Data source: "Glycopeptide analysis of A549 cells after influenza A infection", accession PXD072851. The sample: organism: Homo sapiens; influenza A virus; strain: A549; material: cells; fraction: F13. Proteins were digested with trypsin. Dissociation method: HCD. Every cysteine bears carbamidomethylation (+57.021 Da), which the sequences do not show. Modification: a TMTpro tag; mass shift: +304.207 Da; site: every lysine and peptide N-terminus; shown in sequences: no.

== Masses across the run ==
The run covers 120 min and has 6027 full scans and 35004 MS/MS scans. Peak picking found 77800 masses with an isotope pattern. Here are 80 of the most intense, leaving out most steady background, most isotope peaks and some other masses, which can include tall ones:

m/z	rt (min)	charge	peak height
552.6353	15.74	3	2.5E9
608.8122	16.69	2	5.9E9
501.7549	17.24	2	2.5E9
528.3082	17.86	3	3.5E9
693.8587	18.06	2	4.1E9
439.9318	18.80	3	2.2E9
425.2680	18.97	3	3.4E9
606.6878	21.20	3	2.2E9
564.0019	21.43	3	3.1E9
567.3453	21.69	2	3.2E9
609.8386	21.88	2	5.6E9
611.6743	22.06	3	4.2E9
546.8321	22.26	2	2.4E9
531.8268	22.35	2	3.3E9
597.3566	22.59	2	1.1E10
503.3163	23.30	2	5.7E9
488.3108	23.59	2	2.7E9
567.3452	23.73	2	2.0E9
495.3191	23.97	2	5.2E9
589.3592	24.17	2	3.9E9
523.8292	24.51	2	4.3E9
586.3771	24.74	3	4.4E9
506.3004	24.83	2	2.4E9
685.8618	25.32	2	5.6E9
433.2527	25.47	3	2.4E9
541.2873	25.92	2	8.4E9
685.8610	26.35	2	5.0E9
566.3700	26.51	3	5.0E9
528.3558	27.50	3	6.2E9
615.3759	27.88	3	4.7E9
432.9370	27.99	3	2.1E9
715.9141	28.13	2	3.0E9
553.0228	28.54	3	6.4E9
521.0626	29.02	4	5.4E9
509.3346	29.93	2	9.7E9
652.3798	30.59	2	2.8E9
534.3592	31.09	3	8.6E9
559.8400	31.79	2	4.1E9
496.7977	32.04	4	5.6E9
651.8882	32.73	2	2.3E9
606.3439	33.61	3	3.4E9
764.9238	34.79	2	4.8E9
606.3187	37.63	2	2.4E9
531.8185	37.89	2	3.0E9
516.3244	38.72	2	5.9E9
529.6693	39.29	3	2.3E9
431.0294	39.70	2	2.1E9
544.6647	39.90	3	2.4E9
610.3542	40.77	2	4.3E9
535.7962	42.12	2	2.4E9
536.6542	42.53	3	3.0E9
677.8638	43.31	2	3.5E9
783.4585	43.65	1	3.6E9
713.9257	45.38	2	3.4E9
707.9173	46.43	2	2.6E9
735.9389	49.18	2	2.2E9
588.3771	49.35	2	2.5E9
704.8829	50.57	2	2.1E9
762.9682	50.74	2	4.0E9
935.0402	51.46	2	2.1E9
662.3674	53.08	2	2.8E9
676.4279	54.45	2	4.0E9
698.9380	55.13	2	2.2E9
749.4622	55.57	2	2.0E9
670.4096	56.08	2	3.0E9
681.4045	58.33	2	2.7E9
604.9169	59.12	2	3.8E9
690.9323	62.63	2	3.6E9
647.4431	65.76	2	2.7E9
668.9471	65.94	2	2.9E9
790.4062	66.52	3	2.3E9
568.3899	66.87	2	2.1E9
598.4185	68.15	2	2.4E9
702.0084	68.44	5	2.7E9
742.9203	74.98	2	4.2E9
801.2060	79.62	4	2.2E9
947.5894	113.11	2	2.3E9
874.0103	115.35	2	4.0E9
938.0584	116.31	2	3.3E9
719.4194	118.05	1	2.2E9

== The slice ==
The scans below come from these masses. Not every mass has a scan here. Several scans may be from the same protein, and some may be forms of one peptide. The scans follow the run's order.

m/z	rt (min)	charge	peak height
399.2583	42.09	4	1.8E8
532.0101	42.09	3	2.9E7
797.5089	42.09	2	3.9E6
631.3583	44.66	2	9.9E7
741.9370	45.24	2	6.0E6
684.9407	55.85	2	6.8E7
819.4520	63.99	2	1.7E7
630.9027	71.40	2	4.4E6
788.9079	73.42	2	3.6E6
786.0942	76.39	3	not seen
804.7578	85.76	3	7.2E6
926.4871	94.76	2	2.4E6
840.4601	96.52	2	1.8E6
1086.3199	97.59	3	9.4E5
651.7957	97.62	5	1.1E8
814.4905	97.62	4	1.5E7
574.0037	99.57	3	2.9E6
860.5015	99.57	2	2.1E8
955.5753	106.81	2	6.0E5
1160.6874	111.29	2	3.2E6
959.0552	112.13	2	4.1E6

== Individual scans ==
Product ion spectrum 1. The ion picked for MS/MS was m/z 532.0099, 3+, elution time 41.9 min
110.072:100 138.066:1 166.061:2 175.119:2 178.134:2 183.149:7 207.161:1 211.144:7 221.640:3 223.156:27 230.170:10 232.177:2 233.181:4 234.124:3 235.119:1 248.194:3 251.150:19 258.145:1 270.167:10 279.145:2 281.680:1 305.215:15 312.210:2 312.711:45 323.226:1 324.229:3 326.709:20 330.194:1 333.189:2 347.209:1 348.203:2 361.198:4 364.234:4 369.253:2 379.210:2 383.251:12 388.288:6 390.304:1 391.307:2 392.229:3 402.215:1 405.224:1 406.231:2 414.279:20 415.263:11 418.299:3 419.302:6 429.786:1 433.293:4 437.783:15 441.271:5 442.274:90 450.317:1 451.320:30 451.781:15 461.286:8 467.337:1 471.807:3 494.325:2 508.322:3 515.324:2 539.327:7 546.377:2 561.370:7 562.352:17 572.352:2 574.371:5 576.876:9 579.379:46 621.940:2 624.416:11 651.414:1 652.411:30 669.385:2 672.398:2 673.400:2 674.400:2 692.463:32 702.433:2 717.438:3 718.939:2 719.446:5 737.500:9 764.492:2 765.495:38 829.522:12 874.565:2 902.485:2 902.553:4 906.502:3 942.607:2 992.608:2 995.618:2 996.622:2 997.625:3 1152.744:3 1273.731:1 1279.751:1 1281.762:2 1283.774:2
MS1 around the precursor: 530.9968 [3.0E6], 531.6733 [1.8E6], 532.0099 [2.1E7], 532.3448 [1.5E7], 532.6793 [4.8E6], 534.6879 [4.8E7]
Potential peptides:
1. HPLLHIQK | 99%
Marked peaks:
ion	m/z
y1	451.320
y2	579.379
y3	692.463
y4	829.522
y4^2	415.263
y5	942.607
y5^2	471.807
y7	1152.744
y7^2	576.876
b1	442.274
b1^2	221.640
b2	539.327
b2^2	270.167
b3	652.411
b3^2	326.709
b4	765.495
b4^2	383.251
b5	902.553
b5^2	451.781
b6^2	508.322
b7^2	572.352
y2-H2O	561.370
y2-NH3	562.352
y2-NH3^2	281.680
b6-H2O	997.625
a1	414.279
a3	624.416
a4	737.500
a5	874.565
int(PL-CO)	183.149
int(PL)	211.144
int(LH-CO)	223.156
int(LH)	251.150
int(PLL)	324.229
int(LLH)	364.234
int(HIQ)	379.210
int(PLLH)	461.286
int(PLLHI)	574.371
int(PLLHIQ)	702.433
Imm-H	110.072
cleaved tag	305.215

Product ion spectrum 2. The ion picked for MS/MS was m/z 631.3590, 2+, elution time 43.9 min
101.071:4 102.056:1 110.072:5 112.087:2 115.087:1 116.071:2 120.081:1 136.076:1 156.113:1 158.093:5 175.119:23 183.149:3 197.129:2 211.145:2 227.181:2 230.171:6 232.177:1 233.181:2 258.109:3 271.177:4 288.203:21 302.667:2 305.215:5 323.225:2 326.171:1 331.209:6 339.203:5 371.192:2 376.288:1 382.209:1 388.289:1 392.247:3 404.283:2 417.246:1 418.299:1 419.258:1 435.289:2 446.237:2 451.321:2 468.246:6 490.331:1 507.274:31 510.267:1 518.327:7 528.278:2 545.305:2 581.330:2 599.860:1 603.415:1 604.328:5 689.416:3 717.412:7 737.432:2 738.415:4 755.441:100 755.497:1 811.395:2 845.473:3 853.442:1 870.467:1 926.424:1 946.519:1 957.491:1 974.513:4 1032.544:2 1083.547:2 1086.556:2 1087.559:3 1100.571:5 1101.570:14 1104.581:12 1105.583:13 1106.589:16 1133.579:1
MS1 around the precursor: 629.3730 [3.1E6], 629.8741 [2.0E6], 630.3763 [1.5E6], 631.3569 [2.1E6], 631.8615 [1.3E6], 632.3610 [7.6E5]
Potential peptides:
1. SDPIQEIR | 99%
Marked peaks:
ion	m/z
y1	175.119
y2	288.203
y3	417.246
y4	545.305
y6	755.441
y7	870.467
b1	392.247
b2	507.274
b3	604.328
b4	717.412
b5	845.473
b6	974.513
y1-NH3	158.093
y2-NH3	271.177
y4-NH3	528.278
y6-H2O	737.432
y6-NH3	738.415
y7-NH3	853.442
b6-NH3	957.491
a4	689.416
a6	946.519
int(PI-CO)	183.149
int(PI)	211.145
int(QE)	258.109
int(DPI)	326.171
int(PIQ)	339.203
int(IQE)	371.192
int(PIQE)	468.246
int(PIQEI)	581.330
Imm-Q	101.071
Imm-E	102.056
Imm-R-NH3	112.087
cleaved tag	305.215

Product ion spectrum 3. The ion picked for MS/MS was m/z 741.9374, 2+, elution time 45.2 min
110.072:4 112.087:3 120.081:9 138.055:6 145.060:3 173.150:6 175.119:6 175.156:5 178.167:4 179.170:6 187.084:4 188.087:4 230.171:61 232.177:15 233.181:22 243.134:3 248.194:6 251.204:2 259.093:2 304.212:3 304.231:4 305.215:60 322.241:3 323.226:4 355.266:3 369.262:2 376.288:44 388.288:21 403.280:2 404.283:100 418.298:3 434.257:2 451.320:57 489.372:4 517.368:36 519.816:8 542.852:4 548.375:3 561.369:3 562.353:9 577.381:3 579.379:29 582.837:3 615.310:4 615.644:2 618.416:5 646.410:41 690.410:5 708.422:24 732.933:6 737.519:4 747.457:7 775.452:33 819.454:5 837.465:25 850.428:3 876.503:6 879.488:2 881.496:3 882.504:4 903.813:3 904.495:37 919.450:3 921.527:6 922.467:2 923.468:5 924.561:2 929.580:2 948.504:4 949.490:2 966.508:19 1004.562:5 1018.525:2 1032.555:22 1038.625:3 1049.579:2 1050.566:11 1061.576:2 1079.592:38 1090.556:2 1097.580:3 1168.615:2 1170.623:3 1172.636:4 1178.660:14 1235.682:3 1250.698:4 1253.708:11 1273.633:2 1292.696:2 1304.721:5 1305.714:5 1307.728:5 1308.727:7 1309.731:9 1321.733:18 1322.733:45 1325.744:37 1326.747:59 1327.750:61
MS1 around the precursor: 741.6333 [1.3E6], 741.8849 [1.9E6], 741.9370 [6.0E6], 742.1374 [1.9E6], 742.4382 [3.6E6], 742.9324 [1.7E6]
Potential peptides:
1. VLEEEQK | 99%
Marked peaks:
ion	m/z
y1	451.320
y2	579.379
y3	708.422
y4	837.465
y5	966.508
y6	1079.592
b1	404.283
b2	517.368
b3	646.410
b4	775.452
b5	904.495
b6	1032.555
y2-H2O	561.369
y2-NH3	562.353
y3-H2O	690.410
y4-H2O	819.454
y5-H2O	948.504
y6-H2O	1061.576
a1	376.288
a2	489.372
a3	618.416
a4	747.457
a5	876.503
a6	1004.562
p-H2O^2	732.933
int(LE)	243.134
int(EE)	259.093
cleaved tag	305.215

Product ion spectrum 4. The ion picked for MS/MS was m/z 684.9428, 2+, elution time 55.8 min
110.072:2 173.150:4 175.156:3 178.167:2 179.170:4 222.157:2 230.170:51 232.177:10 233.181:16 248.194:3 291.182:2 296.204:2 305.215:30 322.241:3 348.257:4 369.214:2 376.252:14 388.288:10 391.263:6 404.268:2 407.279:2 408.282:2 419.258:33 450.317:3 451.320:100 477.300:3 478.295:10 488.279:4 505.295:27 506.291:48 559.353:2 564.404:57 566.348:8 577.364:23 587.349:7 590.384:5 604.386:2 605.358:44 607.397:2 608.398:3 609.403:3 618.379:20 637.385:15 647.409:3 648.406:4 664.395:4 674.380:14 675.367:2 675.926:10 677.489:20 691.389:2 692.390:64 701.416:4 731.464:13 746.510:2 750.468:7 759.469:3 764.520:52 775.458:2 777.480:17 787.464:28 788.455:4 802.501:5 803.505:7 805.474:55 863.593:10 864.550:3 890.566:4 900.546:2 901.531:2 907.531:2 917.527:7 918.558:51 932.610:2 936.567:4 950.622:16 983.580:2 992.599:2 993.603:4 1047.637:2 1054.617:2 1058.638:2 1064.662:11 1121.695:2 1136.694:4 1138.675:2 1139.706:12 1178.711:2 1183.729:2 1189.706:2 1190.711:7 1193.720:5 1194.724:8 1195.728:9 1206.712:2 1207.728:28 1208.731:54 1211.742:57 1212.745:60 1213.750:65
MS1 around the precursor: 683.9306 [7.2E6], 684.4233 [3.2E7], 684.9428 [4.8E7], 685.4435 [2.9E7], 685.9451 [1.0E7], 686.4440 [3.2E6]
Potential peptides:
1. NSVSLLK | 60%
2. NSVSIIK | 35%
These differ only by I and L, which have the same mass.
Marked peaks, taking the likeliest candidate:
ion	m/z
y1	451.320
y2	564.404
y3	677.489
y4	764.520
y5	863.593
y6	950.622
b1	419.258
b2	506.291
b3	605.358
b4	692.390
b5	805.474
b6	918.558
y4-H2O	746.510
y6-H2O	932.610
b2-H2O	488.279
b3-H2O	587.349
b4-H2O	674.380
b4-NH3	675.367
b5-H2O	787.464
b5-NH3	788.455
b6-H2O	900.546
b6-NH3	901.531
a1	391.263
a2	478.295
a3	577.364
a4	664.395
a5	777.480
a6	890.566
cleaved tag	305.215
Looks chimeric with: AEIIADK (2+), giving b2 505.295, y2 566.348, b3 618.379, y3 637.385, b4 731.464, y4 750.468, b5 802.501, b6 917.527, y6 992.599

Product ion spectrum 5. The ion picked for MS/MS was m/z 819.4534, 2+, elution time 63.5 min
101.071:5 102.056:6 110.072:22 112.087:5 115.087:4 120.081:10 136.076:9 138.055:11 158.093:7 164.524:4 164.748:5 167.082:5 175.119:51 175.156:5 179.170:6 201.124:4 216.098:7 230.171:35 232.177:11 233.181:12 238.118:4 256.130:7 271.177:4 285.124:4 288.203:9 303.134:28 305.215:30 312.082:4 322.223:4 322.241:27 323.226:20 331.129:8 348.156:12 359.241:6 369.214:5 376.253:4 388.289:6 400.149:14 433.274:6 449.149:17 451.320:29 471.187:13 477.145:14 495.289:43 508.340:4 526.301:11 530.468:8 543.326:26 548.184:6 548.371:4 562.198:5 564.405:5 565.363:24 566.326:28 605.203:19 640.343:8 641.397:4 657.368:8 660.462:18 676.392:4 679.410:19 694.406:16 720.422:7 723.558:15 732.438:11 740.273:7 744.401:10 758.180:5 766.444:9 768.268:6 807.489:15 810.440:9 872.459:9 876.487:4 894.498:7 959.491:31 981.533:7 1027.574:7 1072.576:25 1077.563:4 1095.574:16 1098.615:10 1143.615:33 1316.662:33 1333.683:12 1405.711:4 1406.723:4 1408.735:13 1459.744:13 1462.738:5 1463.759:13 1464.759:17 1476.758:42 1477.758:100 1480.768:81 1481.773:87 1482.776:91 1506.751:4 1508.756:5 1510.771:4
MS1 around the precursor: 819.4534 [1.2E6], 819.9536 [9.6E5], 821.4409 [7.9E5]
Potential peptides:
1. W[Trp->Kynurenin]ALSQSNPSALR | 90%
Marked peaks:
ion	m/z
y1	175.119
y2	288.203
y3	359.241
y5	543.326
y6	657.368
y7	744.401
y8	872.459
y9	959.491
y10	1072.576
y11	1143.615
b1	495.289
b2	566.326
b3	679.410
b4	766.444
b5	894.498
b6	981.533
b7	1095.574
y1-NH3	158.093
y2-NH3	271.177
y5-NH3	526.301
y6-NH3	640.343
b5-H2O	876.487
b7-H2O	1077.563
b10-NH3	1333.683
p-H2O^2	810.440
int(PSA-H2O)	238.118
int(PSA)	256.130
int(PSAL)	369.214
Imm-Q	101.071
Imm-R-NH3	112.087
cleaved tag	305.215

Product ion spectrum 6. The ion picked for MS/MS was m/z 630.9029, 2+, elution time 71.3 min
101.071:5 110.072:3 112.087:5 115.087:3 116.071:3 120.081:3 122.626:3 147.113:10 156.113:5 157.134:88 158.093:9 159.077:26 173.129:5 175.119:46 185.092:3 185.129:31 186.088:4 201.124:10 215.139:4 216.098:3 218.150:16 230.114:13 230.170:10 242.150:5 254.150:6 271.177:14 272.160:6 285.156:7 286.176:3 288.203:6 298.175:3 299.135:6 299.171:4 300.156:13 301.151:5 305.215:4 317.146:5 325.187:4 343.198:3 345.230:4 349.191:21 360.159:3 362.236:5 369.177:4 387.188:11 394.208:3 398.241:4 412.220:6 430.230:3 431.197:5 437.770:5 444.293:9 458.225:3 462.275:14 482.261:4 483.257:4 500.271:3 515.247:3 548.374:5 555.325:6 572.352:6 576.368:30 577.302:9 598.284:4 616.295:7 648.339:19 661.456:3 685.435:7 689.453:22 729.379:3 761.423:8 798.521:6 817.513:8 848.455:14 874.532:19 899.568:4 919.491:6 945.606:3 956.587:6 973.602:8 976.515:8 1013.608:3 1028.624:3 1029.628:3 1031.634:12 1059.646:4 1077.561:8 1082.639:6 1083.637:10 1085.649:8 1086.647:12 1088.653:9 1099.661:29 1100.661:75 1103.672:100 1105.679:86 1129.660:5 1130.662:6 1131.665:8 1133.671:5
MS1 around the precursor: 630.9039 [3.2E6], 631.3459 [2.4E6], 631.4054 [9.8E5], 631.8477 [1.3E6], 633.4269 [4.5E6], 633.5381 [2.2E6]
Potential peptides:
1. GTLIQGVLR | 99%
Marked peaks:
ion	m/z
y1	175.119
y2	288.203
y4	444.293
y5	572.352
y6	685.435
y7	798.521
y8	899.568
b1	362.236
b3	576.368
b4	689.453
b5	817.513
b6	874.532
b7	973.602
y1-NH3	158.093
y2-NH3	271.177
y5-NH3	555.325
a3	548.374
a4	661.456
a7	945.606
Imm-Q	101.071
Imm-R-NH3	112.087
cleaved tag	305.215

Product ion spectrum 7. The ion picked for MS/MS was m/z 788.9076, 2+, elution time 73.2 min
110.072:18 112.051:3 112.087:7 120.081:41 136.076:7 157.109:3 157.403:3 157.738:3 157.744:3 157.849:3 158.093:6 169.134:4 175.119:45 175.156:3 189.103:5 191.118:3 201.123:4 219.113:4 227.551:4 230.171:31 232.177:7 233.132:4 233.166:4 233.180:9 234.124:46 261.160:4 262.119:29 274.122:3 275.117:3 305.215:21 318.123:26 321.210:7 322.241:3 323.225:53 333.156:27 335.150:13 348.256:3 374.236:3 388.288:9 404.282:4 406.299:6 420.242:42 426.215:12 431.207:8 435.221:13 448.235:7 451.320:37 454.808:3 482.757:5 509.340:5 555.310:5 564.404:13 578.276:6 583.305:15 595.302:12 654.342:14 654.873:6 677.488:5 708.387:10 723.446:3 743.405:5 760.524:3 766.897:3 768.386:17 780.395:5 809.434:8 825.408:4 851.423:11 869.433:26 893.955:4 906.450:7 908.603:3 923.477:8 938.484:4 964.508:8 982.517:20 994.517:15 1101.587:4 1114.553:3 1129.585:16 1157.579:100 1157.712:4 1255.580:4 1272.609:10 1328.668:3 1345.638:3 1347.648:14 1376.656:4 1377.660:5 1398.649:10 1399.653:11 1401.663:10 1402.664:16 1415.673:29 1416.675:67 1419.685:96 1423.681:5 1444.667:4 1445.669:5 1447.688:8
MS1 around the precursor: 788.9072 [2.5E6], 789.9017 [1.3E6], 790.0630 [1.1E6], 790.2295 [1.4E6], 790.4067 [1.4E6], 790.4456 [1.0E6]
Potential peptides:
1. DYANTLFICR | 99%
Marked peaks:
ion	m/z
y1	175.119
y2	335.150
y3	448.235
y4	595.302
y5	708.387
y6	809.434
y7	923.477
y8	994.517
y9	1157.579
b1	420.242
b2	583.305
b3	654.342
b4	768.386
b5	869.433
b6	982.517
b7	1129.585
y1-H2O	157.109
y1-NH3	158.093
y2-NH3	318.123
y3-NH3	431.207
y4-NH3	578.276
y7-NH3	906.450
b5-H2O	851.423
b6-H2O	964.508
a2	555.310
a7	1101.587
p-NH3^2	780.395
Imm-R-NH3	112.087
Imm-F	120.081
Imm-Y	136.076
cleaved tag	305.215

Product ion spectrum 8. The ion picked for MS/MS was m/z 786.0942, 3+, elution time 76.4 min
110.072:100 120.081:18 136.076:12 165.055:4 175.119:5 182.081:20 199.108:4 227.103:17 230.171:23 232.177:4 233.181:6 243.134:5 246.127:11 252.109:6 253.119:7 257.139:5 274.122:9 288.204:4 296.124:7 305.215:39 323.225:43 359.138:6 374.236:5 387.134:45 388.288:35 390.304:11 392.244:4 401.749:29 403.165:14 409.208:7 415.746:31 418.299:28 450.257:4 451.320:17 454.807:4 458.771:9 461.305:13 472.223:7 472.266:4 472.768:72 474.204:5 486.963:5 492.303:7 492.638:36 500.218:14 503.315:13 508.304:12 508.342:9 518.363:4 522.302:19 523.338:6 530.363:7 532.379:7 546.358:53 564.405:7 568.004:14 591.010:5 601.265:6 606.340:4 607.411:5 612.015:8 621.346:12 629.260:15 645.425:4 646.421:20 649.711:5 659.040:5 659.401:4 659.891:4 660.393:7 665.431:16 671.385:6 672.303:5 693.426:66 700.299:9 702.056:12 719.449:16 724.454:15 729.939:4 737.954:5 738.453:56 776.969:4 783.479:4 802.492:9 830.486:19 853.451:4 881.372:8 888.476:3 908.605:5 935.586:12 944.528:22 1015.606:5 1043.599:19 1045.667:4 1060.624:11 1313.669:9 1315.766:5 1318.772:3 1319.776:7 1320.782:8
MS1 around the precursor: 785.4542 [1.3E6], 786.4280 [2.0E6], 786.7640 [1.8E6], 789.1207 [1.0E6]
Potential peptides:
1. LQFHNVKPECLEAY | 99%
Marked peaks:
ion	m/z
y1	182.081
y2	253.119
y7	881.372
y8	1313.669
b1	418.299
b2	546.358
b3	693.426
b4	830.486
b4^2	415.746
b5	944.528
b5^2	472.768
b6	1043.599
b6^2	522.302
b7^2	738.453
b7-NH3^2	729.939
a1	390.304
a2	518.363
a3	665.431
a4	802.492
a6	1015.606
int(PE-CO)	199.108
int(PE)	227.103
int(LE)	243.134
int(CL-CO)	246.127
int(HN)	252.109
int(CL)	274.122
int(PEC)	387.134
int(ECL)	403.165
int(CLEA)	474.204
int(PECL)	500.218
int(KP)	530.363
int(VK)	532.379
int(PECLE)	629.260
int(NVK)	646.421
int(KPE)	659.401
int(PECLEA)	700.299
int(HNVK)	783.479
Imm-H	110.072
Imm-F	120.081
Imm-Y	136.076
cleaved tag	305.215

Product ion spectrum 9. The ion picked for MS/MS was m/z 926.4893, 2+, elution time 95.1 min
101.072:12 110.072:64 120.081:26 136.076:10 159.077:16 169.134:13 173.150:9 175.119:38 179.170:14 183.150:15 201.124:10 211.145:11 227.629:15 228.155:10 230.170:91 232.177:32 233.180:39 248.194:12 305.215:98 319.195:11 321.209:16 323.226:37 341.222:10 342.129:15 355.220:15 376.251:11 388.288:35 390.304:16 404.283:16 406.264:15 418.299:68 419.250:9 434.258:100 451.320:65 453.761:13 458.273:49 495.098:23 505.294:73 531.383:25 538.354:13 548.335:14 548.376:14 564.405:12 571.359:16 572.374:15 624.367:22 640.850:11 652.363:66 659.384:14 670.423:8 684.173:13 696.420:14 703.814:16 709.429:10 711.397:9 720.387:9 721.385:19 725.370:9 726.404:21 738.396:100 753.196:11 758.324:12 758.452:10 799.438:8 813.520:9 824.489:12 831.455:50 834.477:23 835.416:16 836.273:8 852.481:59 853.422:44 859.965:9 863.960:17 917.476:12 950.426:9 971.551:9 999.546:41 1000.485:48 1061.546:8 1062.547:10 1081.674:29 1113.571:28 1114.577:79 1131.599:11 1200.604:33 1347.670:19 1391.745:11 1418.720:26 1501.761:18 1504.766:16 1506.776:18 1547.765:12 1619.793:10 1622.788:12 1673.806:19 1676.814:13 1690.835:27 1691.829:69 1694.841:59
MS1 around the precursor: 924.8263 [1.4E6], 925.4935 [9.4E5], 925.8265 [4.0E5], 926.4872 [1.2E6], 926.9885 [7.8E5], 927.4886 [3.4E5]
Potential peptides:
1. EAFSLFDKDGD | 99%
Marked peaks:
ion	m/z
y4	738.396
y5	853.422
y6	1000.485
y7	1113.571
y8	1200.604
y9	1347.670
y10	1418.720
b1	434.258
b2	505.294
b3	652.363
b5	852.481
b6	999.546
b7	1114.577
b9^2	831.455
b10^2	859.965
y4-H2O	720.387
y5-H2O	835.416
b4-H2O	721.385
a1	406.264
a3	624.367
a5	824.489
a6	971.551
p-H2O^2	917.476
Imm-F	120.081
cleaved tag	305.215

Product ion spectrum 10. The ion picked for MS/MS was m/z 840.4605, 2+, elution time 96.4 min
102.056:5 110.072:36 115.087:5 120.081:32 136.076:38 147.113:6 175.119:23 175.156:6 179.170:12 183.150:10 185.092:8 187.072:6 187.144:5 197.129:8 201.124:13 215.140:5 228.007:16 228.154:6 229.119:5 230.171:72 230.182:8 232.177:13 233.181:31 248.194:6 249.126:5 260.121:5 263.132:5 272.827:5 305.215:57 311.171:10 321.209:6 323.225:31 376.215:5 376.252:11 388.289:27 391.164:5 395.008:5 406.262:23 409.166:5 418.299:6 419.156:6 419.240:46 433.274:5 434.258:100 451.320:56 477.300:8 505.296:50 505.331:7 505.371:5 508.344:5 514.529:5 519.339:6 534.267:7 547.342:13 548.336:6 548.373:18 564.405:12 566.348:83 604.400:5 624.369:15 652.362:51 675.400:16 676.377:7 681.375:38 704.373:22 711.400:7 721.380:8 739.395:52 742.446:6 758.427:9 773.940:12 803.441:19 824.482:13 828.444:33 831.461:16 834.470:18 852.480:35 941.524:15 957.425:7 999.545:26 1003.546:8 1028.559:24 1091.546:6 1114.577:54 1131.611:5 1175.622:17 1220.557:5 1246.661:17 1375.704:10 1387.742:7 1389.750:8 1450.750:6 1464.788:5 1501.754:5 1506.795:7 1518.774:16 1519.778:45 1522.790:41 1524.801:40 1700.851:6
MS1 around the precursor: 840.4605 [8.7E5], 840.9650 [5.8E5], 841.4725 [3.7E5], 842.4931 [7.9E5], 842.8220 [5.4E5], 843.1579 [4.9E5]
Against scan 9, this peptide measures about 172.06 Da lighter. Shared peaks include scan 9's b1, b2, b3, b5, b6 and b7. Moved by the same mass, divided by the ion's charge: scan 9's b10^2 to 773.940 (b8^2 here), y4 to 566.348 (y2 here), y5 to 681.375 (y3 here), y6 to 828.444 (y4 here), y7 to 941.524 (y5 here).
Potential peptides:
1. EAFSLFDKD | 99%
Marked peaks:
ion	m/z
y2	566.348
y3	681.375
y4	828.444
y5	941.524
y6	1028.559
y7	1175.622
y8	1246.661
b1	434.258
b2	505.296
b3	652.362
b4	739.395
b5	852.480
b6	999.545
b7	1114.577
b8^2	773.940
y2-H2O	548.336
b4-H2O	721.380
b5-H2O	834.470
a1	406.262
a2	477.300
a3	624.369
a4	711.400
a5	824.482
p-H2O^2	831.461
int(SL)	201.124
Imm-E	102.056
Imm-F	120.081
cleaved tag	305.215

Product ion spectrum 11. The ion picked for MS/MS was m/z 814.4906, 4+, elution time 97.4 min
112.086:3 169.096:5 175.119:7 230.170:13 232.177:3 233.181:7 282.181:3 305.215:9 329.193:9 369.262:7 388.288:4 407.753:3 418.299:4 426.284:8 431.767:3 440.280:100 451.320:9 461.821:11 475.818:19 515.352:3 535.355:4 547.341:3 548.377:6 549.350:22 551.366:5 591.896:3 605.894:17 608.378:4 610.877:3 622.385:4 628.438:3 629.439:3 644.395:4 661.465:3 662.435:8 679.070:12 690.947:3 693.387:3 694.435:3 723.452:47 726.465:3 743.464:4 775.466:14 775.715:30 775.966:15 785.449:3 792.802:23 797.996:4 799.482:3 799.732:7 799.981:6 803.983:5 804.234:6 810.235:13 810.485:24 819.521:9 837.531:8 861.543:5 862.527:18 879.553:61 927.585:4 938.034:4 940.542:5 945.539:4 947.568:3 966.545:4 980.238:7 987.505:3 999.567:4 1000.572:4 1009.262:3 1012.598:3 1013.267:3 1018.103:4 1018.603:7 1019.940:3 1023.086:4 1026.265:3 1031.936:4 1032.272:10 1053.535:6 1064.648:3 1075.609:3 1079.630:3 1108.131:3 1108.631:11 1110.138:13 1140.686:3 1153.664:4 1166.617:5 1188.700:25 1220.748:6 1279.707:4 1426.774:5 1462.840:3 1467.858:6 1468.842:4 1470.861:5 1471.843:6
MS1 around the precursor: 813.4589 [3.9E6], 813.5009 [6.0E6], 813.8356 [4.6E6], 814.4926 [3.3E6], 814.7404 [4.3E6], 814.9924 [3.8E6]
Potential peptides:
1. KNVFIIGATNRPDIIDPAILRPGR | 99%
Marked peaks:
ion	m/z
y1	175.119
y3	329.193
y8	879.553
y8^2	440.280
y11	1220.748
y11^2	610.877
y17^2	938.034
y18^2	966.545
y19^2	1023.086
y20^2	1079.630
b1^2	369.262
b2^2	426.284
b3^2	475.818
b4^2	549.350
b5^2	605.894
b6^2	662.435
b7^2	690.947
b8^2	726.465
b11^3	608.378
b13^2	1018.103
b13^3	679.070
b16^2	1188.700
b16^3	792.802
y6-NH3	694.435
y8-NH3	862.527
y8-NH3^2	431.767
p-NH3^4	810.235
int(PA)	169.096
int(PAI)	282.181
int(PAILR)	551.366
Imm-R-NH3	112.086
cleaved tag	305.215
p-NH3^4 iso1	810.485
b13^2 iso1	1018.603

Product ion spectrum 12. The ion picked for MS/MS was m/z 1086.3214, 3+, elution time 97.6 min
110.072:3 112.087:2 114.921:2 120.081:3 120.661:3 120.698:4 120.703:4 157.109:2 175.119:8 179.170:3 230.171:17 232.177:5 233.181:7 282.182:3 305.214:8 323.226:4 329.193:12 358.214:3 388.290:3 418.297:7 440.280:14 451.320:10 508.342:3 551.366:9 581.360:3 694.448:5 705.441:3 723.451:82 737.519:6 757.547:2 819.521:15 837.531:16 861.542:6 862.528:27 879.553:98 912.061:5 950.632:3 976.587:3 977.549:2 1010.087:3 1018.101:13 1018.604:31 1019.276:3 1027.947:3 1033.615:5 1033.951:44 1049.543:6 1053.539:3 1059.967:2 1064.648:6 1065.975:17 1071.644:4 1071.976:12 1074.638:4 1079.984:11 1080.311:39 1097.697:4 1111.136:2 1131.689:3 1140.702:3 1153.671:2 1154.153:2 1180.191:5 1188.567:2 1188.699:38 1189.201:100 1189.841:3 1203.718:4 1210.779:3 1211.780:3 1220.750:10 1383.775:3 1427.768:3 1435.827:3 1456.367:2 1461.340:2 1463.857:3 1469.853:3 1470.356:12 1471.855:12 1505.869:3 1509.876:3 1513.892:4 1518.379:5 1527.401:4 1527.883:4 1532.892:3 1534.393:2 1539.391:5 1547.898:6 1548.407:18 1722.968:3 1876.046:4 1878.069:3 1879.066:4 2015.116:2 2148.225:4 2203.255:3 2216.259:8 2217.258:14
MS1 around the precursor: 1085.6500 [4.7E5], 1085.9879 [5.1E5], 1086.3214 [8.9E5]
Potential peptides:
1. KNVFIIGATNRPDIIDPAILRPGR selected as M+2 | 90%
Marked peaks:
ion	m/z
y1	175.119
y3	329.193
y8	879.553
y8^2	440.280
y11	1220.750
b1	737.519
b3	950.632
b4	1097.697
b5	1210.779
b11^2	912.061
b13^2	1018.101
b14^2	1074.638
b16^2	1188.699
y1-H2O	157.109
y8-NH3	862.528
y9-NH3	977.549
y11-NH3	1203.718
b16-NH3^2	1180.191
p-NH3^3	1079.984
int(PAI)	282.182
int(PAILR)	551.366
Imm-R-NH3	112.087
Imm-F	120.081
cleaved tag	305.214
b13^2 iso1	1018.604
p-NH3^3 iso1	1080.311
b16^2 iso1	1189.201
b5 iso1	1211.780

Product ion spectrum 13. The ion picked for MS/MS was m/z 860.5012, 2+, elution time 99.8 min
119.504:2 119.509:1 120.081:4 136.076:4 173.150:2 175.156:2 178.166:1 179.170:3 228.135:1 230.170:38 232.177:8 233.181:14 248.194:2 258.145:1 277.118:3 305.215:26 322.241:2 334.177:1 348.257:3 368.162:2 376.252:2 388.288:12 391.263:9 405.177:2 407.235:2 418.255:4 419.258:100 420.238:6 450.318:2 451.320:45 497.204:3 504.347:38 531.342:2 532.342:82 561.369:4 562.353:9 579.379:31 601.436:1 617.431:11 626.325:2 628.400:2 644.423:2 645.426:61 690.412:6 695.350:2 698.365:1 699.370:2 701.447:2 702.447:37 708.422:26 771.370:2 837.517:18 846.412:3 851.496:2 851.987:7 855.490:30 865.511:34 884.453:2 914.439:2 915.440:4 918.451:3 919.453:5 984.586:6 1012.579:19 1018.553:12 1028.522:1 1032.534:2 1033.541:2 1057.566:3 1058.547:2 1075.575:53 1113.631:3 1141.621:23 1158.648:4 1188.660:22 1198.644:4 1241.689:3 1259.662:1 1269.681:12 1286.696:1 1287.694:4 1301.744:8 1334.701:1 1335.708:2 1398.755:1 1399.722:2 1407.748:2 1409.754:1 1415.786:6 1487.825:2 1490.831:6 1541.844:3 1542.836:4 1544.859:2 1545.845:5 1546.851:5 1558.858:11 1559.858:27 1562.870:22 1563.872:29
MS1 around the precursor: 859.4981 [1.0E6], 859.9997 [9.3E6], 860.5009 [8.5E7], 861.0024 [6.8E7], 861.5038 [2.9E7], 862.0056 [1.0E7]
Potential peptides:
1. NIIGYFEQK | 99%
Marked peaks:
ion	m/z
y1	451.320
y2	579.379
y3	708.422
y4	855.490
y5	1018.553
y6	1075.575
y7	1188.660
y8	1301.744
b1	419.258
b2	532.342
b3	645.426
b4	702.447
b5	865.511
b6	1012.579
b7	1141.621
b8	1269.681
y2-H2O	561.369
y2-NH3	562.353
y3-H2O	690.412
y6-H2O	1057.566
y6-NH3	1058.547
b3-NH3	628.400
a1	391.263
a2	504.347
a3	617.431
a5	837.517
a6	984.586
a7	1113.631
a8	1241.689
p-H2O^2	851.496
p-NH3^2	851.987
int(FE)	277.118
int(IGY)	334.177
int(GYF)	368.162
int(FEQ)	405.177
int(GYFE)	497.204
Imm-F	120.081
Imm-Y	136.076
cleaved tag	305.215

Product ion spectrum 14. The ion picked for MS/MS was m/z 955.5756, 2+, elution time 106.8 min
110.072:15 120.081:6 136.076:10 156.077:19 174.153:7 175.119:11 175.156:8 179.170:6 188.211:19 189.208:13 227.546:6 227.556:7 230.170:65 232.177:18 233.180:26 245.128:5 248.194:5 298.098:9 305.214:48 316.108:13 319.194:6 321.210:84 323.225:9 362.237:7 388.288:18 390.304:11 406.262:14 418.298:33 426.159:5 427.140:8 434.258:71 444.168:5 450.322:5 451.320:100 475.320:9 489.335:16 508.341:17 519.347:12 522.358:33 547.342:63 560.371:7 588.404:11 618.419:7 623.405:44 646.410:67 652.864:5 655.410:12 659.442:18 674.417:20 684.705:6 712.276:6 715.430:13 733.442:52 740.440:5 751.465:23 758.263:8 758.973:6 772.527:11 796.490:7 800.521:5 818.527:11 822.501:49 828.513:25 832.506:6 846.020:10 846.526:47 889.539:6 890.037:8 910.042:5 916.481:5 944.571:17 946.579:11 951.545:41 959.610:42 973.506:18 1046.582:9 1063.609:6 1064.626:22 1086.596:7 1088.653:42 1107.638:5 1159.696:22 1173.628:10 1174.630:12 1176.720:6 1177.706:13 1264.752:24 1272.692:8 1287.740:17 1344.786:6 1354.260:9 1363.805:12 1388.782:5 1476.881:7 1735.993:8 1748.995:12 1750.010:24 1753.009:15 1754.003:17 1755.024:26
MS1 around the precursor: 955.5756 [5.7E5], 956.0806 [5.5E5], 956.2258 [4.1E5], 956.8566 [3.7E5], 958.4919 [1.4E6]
Potential peptides:
1. EIVSLIEAQTAK | 99%
Marked peaks:
ion	m/z
y1	451.320
y2	522.358
y3	623.405
y4	751.465
y5	822.501
y6	951.545
y7	1064.626
y8	1177.706
y9	1264.752
y10	1363.805
b1	434.258
b2	547.342
b3	646.410
b4	733.442
b5	846.526
b6	959.610
b7	1088.653
b8	1159.696
b9	1287.740
b4-H2O	715.430
b5-H2O	828.513
a1	406.262
a2	519.347
a3	618.419
a5	818.527
p-H2O^2	946.579
cleaved tag	305.214

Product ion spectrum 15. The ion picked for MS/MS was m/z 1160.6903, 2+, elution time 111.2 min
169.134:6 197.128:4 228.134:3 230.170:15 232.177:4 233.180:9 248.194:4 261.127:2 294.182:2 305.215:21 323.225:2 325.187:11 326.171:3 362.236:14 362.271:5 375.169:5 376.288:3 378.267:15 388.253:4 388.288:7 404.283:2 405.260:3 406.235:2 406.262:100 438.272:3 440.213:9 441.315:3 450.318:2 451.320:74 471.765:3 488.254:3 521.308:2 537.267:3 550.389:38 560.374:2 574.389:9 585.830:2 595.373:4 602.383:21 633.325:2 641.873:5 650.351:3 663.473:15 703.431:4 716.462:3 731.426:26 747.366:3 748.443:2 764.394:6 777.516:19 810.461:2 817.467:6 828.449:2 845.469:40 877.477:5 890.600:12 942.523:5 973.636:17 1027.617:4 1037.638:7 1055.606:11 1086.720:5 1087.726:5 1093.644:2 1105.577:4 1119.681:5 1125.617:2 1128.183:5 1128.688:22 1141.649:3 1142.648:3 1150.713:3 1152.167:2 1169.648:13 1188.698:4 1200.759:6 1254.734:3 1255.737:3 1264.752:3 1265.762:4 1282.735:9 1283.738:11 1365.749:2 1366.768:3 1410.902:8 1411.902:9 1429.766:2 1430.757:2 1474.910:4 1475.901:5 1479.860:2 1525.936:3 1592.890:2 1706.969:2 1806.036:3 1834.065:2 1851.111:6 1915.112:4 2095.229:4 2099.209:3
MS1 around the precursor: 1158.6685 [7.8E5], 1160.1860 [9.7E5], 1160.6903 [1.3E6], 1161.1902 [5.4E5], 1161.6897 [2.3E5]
Potential peptides:
1. TPVENPLNIM[Oxidation]LNIVK selected as M+1 | 99%
Marked peaks:
ion	m/z
y1	451.320
y2	550.389
y3	663.473
y4	777.516
y5	890.600
y6	1037.638
y7	1150.713
y8	1264.752
y10	1474.910
b1	406.262
b3	602.383
b4	731.426
b5	845.469
b6	942.523
b7	1055.606
b8	1169.648
b9	1282.735
b10	1429.766
y6-CH4SO	973.636
y7-CH4SO	1086.720
y8-CH4SO	1200.759
y10-CH4SO	1410.902
b5-NH3	828.449
b12-CH4SO	1592.890
a1	378.267
a3	574.389
a4	703.431
a7	1027.617
a8	1141.649
a9	1254.734
p-CH4SO^2	1128.183
int(PV-CO)	169.134
int(PV)	197.128
int(LN)	228.134
int(IM[Oxidation])	261.127
int(NPL)	325.187
int(PVE)	326.171
int(NIM[Oxidation])	375.169
int(PLNI)	438.272
int(PVEN)	440.213
int(LNIM[Oxidation])	488.254
int(PVENP)	537.267
int(PVENPL)	650.351
cleaved tag	305.215
y7-CH4SO iso1	1087.726
p-CH4SO^2 iso1	1128.688
a8 iso1	1142.648
a9 iso1	1255.737
y8 iso1	1265.762
b9 iso1	1283.738
y10-CH4SO iso1	1411.902
y10 iso1	1475.901

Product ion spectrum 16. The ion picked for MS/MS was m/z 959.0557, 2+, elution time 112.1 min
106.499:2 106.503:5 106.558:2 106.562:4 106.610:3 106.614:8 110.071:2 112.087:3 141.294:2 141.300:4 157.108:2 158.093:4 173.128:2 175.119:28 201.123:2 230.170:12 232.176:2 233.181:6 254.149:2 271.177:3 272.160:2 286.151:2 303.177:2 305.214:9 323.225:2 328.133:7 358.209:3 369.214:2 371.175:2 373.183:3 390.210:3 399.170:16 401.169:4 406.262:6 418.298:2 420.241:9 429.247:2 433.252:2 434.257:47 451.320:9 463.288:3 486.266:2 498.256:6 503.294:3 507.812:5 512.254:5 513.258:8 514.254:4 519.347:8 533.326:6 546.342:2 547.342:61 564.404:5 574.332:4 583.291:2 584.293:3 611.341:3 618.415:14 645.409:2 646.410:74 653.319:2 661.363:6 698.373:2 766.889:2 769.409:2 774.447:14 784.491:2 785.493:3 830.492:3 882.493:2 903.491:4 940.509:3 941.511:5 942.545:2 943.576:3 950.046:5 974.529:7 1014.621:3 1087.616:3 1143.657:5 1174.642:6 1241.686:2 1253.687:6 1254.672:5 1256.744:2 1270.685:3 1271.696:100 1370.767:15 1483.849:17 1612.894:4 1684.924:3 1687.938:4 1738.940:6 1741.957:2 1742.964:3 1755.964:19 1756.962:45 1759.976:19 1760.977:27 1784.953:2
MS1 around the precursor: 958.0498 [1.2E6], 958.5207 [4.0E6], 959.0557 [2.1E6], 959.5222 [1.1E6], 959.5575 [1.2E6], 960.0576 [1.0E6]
Potential peptides:
1. ELVPSLAEISALSQR | 99%
Marked peaks:
ion	m/z
y1	175.119
y2	303.177
y3	390.210
y4	503.294
y5	574.332
y6	661.363
y7	774.447
y8	903.491
y9	974.529
y10	1087.616
y11	1174.642
y12	1271.696
y13	1370.767
y14	1483.849
b1	434.257
b2	547.342
b3	646.410
b5	830.492
b6	943.576
b7	1014.621
b8	1143.657
b9	1256.744
y1-H2O	157.108
y1-NH3	158.093
y2-NH3	286.151
y3-NH3	373.183
y4-NH3	486.266
y12-H2O	1253.687
y12-NH3	1254.672
a1	406.262
a2	519.347
a3	618.415
p-H2O^2	950.046
int(SL-CO)	173.128
int(SL)	201.123
int(SLA-H2O)	254.149
int(SLA)	272.160
int(PSLA)	369.214
int(PSLAE)	498.256
int(PSLAEI)	611.341
Imm-R-NH3	112.087
cleaved tag	305.214

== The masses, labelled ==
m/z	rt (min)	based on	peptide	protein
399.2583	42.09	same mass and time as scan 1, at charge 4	HPLLHIQK	ERP44
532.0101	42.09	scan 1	HPLLHIQK	ERP44
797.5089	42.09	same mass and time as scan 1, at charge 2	HPLLHIQK	ERP44
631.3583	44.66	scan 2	SDPIQEIR	ERP44
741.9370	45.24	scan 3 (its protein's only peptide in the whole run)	VLEEEQK	COQ9 (rests on one peptide)
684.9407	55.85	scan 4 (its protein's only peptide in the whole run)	NSVSLLK (I or L uncertain)	YLPM1 (or a close relative) (rests on one peptide)
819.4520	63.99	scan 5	W[Trp->Kynurenin]ALSQSNPSALR	VCP
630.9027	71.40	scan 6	GTLIQGVLR	DIS3L2
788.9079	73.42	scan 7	DYANTLFICR	DIS3L2
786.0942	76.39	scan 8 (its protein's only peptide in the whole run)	LQFHNVKPECLEAY	NIPSNAP2 (rests on one peptide)
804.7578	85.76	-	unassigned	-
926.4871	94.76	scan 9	EAFSLFDKDGD	CALM1 (or a close relative)
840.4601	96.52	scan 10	EAFSLFDKD	CALM1 (or a close relative)
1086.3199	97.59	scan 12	KNVFIIGATNRPDIIDPAILRPGR selected as M+2	VCP
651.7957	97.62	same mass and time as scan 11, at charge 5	KNVFIIGATNRPDIIDPAILRPGR	VCP
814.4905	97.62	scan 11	KNVFIIGATNRPDIIDPAILRPGR	VCP
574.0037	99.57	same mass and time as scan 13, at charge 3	NIIGYFEQK	ERP44
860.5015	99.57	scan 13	NIIGYFEQK	ERP44
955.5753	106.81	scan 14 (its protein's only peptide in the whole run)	EIVSLIEAQTAK	PCF11 (rests on one peptide)
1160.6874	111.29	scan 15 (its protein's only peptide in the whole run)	TPVENPLNIM[Oxidation]LNIVK selected as M+1	PCF11 (rests on one peptide)
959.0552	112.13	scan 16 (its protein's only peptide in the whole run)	ELVPSLAEISALSQR	PLEKHH3 (rests on one peptide)

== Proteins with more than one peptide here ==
- Scans 1, 2 and 13: 3 peptides of Endoplasmic reticulum resident protein 44 (ERP44, Q9BS26). These scans cover residues 141-148, 162-170 and 306-313 of its 406 residues.
- Scans 5, 11 and 12: 2 peptides of Transitional endoplasmic reticulum ATPase (VCP, P55072). These scans cover residues 454-465 and 615-638 of its 806 residues.
- Scans 6 and 7: 2 peptides of DIS3-like exonuclease 2 (DIS3L2, Q8IYB7). These scans cover residues 66-74 and 295-304 of its 885 residues.
- Scans 9 and 10: 2 peptides of Calmodulin-1 (CALM1, P0DP23). These scans cover residues 15-25 of its 149 residues. Each could also come from a close relative.
- Scans 14 and 15: 2 peptides of Pre-mRNA cleavage complex 2 protein Pcf11 (PCF11, O94913). These scans cover residues 53-64 and 1497-1511 of its 1555 residues.